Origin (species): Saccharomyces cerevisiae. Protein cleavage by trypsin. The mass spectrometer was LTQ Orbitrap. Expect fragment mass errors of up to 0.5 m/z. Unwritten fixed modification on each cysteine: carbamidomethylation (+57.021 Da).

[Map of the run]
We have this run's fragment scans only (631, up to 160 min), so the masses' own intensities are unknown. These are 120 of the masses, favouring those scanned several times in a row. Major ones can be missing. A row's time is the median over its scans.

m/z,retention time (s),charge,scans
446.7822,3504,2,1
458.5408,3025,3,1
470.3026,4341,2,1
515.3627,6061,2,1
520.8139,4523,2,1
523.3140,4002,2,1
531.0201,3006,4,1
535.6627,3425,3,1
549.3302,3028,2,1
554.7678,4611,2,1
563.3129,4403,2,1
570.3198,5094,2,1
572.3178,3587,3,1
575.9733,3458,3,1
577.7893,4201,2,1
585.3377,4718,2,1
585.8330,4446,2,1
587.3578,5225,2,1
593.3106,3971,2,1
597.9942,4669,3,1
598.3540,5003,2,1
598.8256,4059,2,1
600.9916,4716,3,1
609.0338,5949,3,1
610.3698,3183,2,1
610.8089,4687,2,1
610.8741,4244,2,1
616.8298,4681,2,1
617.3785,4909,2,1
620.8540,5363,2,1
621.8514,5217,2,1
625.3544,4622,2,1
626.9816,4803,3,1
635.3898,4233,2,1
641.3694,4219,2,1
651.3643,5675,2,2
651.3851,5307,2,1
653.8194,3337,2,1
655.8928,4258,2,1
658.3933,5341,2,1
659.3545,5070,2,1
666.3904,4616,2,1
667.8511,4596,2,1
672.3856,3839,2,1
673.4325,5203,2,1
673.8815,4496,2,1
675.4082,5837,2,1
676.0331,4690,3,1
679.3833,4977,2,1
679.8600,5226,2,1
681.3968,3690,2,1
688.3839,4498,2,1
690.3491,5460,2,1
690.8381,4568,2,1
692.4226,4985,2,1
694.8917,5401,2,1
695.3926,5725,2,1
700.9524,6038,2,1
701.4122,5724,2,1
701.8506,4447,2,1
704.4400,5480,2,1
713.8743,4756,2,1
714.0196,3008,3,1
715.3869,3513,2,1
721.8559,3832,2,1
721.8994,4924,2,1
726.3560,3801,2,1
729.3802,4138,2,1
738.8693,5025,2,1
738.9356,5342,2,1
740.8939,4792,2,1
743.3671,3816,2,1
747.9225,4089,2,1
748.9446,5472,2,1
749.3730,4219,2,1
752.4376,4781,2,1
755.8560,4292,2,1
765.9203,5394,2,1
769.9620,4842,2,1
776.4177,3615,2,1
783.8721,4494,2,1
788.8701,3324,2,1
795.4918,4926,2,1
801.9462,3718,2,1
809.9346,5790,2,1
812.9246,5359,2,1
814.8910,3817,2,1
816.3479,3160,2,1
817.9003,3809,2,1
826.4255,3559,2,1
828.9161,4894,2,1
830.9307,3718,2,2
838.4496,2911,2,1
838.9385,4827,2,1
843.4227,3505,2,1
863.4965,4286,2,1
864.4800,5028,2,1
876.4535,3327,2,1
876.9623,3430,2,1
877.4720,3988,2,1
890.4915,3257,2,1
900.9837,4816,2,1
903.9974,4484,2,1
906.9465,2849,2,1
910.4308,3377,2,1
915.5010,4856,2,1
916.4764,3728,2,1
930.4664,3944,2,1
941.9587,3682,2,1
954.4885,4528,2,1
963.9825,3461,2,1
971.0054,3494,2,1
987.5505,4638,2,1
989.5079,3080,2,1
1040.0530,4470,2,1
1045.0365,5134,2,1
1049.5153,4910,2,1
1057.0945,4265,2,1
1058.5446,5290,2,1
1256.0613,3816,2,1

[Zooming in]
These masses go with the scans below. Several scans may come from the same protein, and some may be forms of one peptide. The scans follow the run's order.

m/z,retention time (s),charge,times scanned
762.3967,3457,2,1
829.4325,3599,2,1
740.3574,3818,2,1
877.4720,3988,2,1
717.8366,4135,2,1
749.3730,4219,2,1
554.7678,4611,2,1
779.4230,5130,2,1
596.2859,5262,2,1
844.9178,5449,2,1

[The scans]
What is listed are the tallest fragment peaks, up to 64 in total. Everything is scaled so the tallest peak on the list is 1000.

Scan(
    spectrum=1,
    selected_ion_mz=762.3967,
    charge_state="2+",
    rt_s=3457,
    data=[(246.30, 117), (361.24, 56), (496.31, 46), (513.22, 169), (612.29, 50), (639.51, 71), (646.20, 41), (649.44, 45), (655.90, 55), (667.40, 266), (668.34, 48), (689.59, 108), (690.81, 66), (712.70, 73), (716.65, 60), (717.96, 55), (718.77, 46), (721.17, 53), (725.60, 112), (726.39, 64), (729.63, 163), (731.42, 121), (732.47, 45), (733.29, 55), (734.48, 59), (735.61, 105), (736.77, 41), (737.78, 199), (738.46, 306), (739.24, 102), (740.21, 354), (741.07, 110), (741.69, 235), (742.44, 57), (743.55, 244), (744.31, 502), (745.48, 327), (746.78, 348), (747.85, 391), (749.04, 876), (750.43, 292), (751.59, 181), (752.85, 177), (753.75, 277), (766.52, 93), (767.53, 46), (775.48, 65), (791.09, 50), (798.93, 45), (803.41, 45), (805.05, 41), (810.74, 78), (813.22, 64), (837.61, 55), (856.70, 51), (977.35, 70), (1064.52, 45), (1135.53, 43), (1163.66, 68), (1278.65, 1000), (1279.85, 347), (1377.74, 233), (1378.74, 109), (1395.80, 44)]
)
Likeliest peptide: RYPSYVPNSVDVK
Reliability: 99%
From: Serine/threonine-protein kinase KIN2 (KIN2, P13186)
Marked peaks: y2 at 246.30; y3 at 361.24; b5 at 667.40; b6 at 766.52; b8 at 977.35; b9 at 1064.52; b10 at 1163.66; b11 at 1278.65; b12 at 1377.74; b12 2+ at 689.59; b5-H2O at 649.44; a5 at 639.51; precursor-H2O 2+ at 753.75; b5 M+1 at 668.34; b6 M+1 at 767.53; b12 M+1 at 1378.74

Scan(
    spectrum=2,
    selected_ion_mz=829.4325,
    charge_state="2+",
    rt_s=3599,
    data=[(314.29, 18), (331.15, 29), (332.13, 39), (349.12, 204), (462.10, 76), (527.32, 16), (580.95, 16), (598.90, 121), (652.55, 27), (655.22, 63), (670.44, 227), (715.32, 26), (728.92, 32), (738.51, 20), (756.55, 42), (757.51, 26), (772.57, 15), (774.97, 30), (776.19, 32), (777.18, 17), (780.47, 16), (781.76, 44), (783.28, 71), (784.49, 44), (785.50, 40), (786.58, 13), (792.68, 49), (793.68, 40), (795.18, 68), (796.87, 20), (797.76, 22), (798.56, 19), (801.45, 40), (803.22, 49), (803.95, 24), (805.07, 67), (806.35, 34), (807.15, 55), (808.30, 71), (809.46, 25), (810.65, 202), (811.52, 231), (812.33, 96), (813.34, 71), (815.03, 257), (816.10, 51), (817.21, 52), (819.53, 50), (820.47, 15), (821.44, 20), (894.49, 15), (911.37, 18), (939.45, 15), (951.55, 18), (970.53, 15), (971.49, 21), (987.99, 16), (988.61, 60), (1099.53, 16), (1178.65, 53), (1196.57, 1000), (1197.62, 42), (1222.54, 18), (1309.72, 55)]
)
Likeliest peptide: NSFIPSTQIPHSTTK
Reliability: 98%
From: Transcriptional regulatory protein TOD6 (TOD6, P34219)
Marked peaks: y6 at 670.44; y7 at 783.28; y11 at 1196.57; y11 2+ at 598.90; y13 2+ at 728.92; b4 at 462.10; b9 at 988.61; y11-H2O at 1178.65; b9-NH3 at 971.49; b3 or y3 at 349.12; y11 M+1 at 1197.62

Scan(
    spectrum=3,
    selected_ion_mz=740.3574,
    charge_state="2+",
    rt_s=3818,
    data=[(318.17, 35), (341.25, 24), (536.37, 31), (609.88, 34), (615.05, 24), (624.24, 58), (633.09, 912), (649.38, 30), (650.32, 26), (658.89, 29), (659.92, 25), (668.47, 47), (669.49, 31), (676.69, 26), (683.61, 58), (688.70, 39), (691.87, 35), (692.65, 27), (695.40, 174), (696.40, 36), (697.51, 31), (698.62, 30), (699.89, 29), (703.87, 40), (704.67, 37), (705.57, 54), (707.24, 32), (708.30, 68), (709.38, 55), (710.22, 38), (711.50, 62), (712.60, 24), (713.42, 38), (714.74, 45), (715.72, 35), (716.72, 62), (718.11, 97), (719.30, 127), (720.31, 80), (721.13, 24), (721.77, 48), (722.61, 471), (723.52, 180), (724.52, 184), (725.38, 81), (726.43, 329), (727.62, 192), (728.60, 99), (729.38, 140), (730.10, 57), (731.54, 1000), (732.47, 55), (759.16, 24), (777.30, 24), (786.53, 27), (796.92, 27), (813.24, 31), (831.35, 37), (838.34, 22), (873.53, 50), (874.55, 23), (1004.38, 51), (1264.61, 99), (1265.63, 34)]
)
Likeliest peptide: NTPYMSHLFAGNK
Reliability: 99%
From: U3 small nucleolar RNA-associated protein 7 (UTP7, P40055)
Marked peaks: y3 at 318.17; y5 at 536.37; y6 at 649.38; y7 at 786.53; y8 at 873.53; y9 at 1004.38; y11 at 1264.61; y11 2+ at 633.09; b7 at 831.35; b7-H2O at 813.24; precursor-H2O 2+ at 731.54; y8 M+1 at 874.55; y11 M+1 at 1265.63

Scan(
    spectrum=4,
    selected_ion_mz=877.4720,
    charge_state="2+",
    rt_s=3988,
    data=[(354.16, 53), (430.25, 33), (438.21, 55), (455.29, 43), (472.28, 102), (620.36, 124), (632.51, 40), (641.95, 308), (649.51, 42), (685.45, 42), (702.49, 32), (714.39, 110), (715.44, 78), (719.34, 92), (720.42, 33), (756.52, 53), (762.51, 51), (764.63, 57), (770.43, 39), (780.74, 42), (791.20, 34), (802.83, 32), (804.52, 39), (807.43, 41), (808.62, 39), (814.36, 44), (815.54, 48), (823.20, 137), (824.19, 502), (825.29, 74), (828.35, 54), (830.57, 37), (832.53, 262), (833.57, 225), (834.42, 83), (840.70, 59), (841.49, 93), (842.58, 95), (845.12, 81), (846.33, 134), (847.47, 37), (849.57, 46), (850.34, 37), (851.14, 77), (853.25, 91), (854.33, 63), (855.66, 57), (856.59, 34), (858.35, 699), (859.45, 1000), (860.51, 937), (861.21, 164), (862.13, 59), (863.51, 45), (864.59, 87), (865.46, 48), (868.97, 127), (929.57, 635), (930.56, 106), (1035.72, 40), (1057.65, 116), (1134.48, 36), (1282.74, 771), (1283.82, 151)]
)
Likeliest peptide: NQNDPQKPIVGQIFR
Reliability: 99%
From: Chromatin structure-remodeling complex subunit RSC2 (RSC2, Q06488)
Marked peaks: y5 at 620.36; y6 at 719.34; y7 at 832.53; y8 at 929.57; y9 at 1057.65; y11 at 1282.74; y11 2+ at 641.95; y13 2+ at 756.52; b4 at 472.28; b10 at 1134.48; y6-NH3 at 702.49; y7-NH3 at 815.54; b4-NH3 at 455.29; b7-H2O at 807.43; y6 M+1 at 720.42; y8 M+1 at 930.56; y11 M+1 at 1283.82

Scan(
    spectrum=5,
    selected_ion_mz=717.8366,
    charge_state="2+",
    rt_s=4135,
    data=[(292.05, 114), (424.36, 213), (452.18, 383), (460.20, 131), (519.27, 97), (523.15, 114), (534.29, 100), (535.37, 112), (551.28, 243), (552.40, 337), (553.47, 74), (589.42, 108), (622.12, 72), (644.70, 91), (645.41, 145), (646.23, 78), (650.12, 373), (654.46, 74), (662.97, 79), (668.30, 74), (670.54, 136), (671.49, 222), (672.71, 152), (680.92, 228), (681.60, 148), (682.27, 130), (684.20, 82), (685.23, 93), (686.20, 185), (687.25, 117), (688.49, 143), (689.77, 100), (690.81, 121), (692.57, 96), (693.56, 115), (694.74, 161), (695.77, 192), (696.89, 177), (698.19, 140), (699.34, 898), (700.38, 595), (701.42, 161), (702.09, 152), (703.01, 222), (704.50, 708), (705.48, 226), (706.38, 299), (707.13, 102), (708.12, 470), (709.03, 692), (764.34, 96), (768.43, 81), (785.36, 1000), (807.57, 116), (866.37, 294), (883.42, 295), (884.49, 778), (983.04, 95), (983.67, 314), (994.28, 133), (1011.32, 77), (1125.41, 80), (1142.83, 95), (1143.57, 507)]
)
Likeliest peptide: CMCVVNLQNYK[Label:13C(6)]
Reliability: 99%
From: Large ribosomal subunit protein mL67 (MHR1, Q06630)
Marked peaks: y5 at 671.49; y6 at 785.36; y7 at 884.49; y8 at 983.67; y9 at 1143.57; b2 at 292.05; b3 at 452.18; b4 at 551.28; b5 at 650.12; b6 at 764.34; y5-NH3 at 654.46; y6-NH3 at 768.43; a4 at 523.15; a5 at 622.12; precursor-H2O 2+ at 709.03

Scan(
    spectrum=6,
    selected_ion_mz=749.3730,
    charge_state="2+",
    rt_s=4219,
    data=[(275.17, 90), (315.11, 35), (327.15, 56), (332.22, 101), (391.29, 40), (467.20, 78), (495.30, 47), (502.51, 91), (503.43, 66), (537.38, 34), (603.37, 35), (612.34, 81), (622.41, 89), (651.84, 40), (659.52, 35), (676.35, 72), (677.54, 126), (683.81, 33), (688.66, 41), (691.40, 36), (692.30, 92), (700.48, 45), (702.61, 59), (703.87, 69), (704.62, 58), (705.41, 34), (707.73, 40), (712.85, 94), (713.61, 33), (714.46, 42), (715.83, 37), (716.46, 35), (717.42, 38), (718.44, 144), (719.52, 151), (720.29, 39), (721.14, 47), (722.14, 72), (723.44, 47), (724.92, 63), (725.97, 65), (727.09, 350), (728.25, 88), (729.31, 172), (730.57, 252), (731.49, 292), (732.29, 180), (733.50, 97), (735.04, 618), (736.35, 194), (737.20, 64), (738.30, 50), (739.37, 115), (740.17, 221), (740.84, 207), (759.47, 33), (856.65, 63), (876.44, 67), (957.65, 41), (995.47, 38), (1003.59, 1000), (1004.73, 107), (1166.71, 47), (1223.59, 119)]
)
Likeliest peptide: NCGYPFHLQISR[Label:13C(6)]
Reliability: 99%
From: ADP-ribosylation factor-binding protein GGA2 (GGA2, P38817)
Marked peaks: y5 at 622.41; y6 at 759.47; y8 at 1003.59; y8 2+ at 502.51; y9 at 1166.71; y10 at 1223.59; y10 2+ at 612.34; y11 2+ at 692.30; b2 at 275.17; b3 at 332.22; b4 at 495.30; b6 at 739.37; b7 at 876.44; b3-NH3 at 315.11; a4 at 467.20; precursor-H2O 2+ at 740.17; y8 M+1 at 1004.73

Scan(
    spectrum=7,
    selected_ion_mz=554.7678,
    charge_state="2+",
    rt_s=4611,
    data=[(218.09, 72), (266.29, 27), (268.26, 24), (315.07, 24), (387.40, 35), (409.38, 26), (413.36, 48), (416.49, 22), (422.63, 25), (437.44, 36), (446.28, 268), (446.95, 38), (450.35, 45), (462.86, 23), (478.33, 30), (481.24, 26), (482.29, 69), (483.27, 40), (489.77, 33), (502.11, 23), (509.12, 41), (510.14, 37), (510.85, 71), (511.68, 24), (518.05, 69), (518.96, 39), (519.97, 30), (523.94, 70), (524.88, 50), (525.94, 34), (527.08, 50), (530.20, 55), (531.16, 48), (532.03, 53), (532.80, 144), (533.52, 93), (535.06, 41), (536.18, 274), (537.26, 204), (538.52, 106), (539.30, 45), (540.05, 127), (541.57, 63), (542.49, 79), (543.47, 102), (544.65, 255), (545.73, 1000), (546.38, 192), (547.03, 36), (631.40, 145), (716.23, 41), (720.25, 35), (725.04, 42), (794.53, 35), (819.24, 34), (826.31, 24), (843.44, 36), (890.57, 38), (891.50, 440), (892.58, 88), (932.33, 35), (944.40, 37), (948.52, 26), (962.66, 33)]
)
Likeliest peptide: CGPYSMFLK[Label:13C(6)]
Reliability: 99%
From: Glutamine-dependent NAD(+) synthetase (QNS1, P38795)
Marked peaks: y2 at 266.29; y3 at 413.36; y4 at 544.65; y5 at 631.40; y6 at 794.53; y7 at 891.50; y7 2+ at 446.28; y8 at 948.52; b2 at 218.09; b3 at 315.07; b4 at 478.33; b7 at 843.44; precursor-H2O 2+ at 545.73; y7 M+1 at 892.58

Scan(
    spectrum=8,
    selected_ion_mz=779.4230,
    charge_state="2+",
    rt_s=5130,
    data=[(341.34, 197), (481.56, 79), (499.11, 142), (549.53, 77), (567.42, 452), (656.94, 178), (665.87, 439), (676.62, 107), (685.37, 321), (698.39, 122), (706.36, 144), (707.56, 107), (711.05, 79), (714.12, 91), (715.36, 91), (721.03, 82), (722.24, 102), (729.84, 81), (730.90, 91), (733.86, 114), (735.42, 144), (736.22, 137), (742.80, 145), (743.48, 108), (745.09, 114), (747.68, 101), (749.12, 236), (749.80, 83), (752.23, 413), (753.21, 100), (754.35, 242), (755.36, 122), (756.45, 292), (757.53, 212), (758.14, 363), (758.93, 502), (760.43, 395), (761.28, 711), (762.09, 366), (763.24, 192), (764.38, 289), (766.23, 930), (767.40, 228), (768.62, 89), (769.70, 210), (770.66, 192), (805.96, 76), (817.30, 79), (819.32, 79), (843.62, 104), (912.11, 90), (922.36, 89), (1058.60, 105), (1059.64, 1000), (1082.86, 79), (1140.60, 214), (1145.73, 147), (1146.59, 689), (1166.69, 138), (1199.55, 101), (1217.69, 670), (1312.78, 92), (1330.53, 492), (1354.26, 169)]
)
Likeliest peptide: NIIASPLSAGFNYGK[Label:13C(6)]
Reliability: 99%
From: Mediator of RNA polymerase II transcription subunit 16 (SIN4, P32259)
Marked peaks: y10 at 1059.64; y11 at 1146.59; y12 at 1217.69; y13 at 1330.53; y13 2+ at 665.87; b3 at 341.34; b5 at 499.11; y12-H2O at 1199.55; y13-H2O at 1312.78

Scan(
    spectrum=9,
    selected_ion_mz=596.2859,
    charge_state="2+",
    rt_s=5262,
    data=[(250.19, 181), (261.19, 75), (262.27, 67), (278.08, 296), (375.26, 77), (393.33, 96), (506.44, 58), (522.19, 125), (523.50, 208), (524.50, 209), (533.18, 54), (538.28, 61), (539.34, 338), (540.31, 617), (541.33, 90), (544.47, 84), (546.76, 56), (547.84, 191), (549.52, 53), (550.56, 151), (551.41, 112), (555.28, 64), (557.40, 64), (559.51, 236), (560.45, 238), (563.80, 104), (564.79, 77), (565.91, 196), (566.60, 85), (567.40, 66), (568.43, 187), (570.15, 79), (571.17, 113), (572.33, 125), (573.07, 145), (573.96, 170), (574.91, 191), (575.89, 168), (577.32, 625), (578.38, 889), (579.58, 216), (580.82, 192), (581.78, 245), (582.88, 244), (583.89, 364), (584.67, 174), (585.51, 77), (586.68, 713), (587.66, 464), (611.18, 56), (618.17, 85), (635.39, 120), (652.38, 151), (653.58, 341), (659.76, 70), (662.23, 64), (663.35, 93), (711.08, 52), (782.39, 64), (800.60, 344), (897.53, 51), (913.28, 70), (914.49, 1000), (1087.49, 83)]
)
Likeliest peptide: NYNFIFMSR
Reliability: 99%
From: 2-acyl-1-lysophosphatidylinositol acyltransferase (CST26, P38226)
Marked peaks: y3 at 393.33; y4 at 540.31; y5 at 653.58; y6 at 800.60; y7 at 914.49; b2 at 278.08; b4 at 539.34; b5 at 652.38; y7-NH3 at 897.53; b2-NH3 at 261.19; a2 at 250.19; b4-NH3 or y4-H2O at 522.19; b5-NH3 or y5-H2O at 635.39; y4 M+1 at 541.33

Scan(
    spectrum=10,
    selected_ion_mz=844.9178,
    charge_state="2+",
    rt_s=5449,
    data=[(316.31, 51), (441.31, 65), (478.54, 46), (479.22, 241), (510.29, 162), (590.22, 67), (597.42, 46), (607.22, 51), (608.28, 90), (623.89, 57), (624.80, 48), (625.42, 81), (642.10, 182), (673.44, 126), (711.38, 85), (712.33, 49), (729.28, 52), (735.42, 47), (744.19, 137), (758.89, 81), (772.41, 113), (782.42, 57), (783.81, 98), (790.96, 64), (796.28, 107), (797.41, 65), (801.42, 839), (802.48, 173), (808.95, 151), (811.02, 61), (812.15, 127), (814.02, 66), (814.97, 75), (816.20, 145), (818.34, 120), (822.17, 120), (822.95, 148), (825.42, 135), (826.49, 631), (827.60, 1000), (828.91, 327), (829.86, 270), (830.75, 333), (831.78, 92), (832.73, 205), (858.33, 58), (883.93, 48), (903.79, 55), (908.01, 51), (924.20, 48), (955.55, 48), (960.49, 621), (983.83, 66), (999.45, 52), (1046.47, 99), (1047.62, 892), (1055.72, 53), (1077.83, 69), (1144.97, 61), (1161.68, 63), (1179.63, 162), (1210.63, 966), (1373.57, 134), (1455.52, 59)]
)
Likeliest peptide: SNNYYSPLAYYISK[Label:13C(6)]
Reliability: 99%
From: Probable ATP-dependent permease (ADP1, P25371)
Marked peaks: y8 at 960.49; y9 at 1047.62; y10 at 1210.63; y11 at 1373.57; y13 2+ at 801.42; b3 at 316.31; b4 at 479.22; b5 at 642.10; b6 at 729.28; b7 at 826.49; b6-H2O at 711.38

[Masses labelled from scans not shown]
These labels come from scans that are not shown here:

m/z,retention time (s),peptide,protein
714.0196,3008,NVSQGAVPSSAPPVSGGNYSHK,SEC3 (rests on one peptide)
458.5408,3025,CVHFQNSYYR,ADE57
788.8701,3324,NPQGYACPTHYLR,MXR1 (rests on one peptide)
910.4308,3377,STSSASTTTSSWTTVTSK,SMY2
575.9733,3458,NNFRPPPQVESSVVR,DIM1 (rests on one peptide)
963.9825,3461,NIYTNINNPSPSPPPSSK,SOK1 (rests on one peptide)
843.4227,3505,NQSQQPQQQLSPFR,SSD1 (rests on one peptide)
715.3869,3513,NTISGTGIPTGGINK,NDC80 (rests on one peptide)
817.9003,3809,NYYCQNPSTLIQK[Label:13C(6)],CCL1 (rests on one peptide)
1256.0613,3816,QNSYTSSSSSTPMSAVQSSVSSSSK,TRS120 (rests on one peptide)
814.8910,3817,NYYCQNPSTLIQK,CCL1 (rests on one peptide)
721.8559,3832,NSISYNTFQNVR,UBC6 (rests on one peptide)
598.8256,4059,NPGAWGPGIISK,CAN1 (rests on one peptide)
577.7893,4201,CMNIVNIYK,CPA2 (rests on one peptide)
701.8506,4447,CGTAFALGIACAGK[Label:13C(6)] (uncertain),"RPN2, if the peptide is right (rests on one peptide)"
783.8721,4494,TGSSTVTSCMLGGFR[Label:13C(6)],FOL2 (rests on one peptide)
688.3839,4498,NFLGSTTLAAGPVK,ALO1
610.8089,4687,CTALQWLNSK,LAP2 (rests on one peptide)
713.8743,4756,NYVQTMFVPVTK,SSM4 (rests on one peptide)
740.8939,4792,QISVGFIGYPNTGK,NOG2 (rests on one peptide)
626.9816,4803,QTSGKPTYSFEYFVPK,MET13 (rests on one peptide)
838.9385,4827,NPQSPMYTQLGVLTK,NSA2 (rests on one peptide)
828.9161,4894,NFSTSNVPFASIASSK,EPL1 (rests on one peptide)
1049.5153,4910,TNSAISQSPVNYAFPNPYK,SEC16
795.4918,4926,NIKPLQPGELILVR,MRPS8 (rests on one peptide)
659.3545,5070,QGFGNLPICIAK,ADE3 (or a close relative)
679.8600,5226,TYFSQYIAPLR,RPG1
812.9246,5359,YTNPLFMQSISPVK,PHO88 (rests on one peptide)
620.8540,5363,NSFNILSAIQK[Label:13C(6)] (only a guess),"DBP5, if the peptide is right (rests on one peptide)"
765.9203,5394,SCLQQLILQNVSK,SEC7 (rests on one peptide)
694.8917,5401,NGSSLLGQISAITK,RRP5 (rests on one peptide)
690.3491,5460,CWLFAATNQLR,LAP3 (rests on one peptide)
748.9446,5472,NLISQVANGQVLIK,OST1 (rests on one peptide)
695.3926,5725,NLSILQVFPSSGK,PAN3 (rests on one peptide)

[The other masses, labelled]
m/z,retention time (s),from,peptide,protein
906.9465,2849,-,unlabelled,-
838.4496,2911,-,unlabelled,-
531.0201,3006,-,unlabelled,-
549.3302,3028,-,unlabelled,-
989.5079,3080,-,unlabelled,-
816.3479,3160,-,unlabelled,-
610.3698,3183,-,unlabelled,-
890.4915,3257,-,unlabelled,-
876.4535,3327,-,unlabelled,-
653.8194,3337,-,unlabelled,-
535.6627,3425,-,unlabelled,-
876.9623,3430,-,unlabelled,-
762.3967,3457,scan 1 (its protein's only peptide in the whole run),RYPSYVPNSVDVK,KIN2 (rests on one peptide)
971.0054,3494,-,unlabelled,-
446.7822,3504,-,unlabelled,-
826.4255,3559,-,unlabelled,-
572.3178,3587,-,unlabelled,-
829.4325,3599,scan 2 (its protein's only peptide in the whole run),NSFIPSTQIPHSTTK,TOD6 (rests on one peptide)
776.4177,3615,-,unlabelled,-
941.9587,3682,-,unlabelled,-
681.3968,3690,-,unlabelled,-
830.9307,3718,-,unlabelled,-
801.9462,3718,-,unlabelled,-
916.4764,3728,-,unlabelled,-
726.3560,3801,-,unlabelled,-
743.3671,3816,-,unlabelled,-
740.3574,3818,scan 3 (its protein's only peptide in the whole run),NTPYMSHLFAGNK,UTP7 (rests on one peptide)
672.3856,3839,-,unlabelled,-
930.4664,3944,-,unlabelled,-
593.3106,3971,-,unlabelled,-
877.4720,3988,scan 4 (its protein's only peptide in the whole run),NQNDPQKPIVGQIFR,RSC2 (rests on one peptide)
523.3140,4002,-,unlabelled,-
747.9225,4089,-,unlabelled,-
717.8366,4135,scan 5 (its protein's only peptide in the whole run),CMCVVNLQNYK[Label:13C(6)],MHR1 (rests on one peptide)
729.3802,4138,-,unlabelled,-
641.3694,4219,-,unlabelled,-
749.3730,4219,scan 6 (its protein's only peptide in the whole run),NCGYPFHLQISR[Label:13C(6)],GGA2 (rests on one peptide)
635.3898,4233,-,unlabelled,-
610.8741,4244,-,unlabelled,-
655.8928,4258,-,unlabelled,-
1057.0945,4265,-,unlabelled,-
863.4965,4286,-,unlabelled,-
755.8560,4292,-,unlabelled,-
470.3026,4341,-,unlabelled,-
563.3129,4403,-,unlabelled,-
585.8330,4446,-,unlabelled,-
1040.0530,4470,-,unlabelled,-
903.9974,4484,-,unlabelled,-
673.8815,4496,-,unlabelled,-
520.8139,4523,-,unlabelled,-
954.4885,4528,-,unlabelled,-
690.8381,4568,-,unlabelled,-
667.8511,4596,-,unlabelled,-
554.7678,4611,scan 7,CGPYSMFLK[Label:13C(6)],QNS1
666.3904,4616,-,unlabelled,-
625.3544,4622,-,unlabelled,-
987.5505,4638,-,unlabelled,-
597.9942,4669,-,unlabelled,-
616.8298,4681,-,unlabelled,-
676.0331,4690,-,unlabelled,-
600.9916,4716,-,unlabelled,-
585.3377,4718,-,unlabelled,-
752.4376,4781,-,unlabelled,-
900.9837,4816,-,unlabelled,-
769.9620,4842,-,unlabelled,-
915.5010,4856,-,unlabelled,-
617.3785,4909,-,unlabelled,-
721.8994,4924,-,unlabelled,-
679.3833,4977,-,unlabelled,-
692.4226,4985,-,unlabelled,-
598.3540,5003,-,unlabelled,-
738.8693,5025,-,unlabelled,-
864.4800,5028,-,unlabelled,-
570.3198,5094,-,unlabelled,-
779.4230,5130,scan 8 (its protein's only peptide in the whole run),NIIASPLSAGFNYGK[Label:13C(6)],SIN4 (rests on one peptide)
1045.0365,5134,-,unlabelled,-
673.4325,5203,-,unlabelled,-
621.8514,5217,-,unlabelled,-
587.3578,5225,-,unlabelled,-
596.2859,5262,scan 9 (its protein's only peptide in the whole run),NYNFIFMSR,CST26 (rests on one peptide)
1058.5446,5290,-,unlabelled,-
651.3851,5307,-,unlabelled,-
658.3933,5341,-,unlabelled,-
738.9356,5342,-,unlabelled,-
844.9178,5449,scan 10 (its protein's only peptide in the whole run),SNNYYSPLAYYISK[Label:13C(6)],ADP1 (rests on one peptide)
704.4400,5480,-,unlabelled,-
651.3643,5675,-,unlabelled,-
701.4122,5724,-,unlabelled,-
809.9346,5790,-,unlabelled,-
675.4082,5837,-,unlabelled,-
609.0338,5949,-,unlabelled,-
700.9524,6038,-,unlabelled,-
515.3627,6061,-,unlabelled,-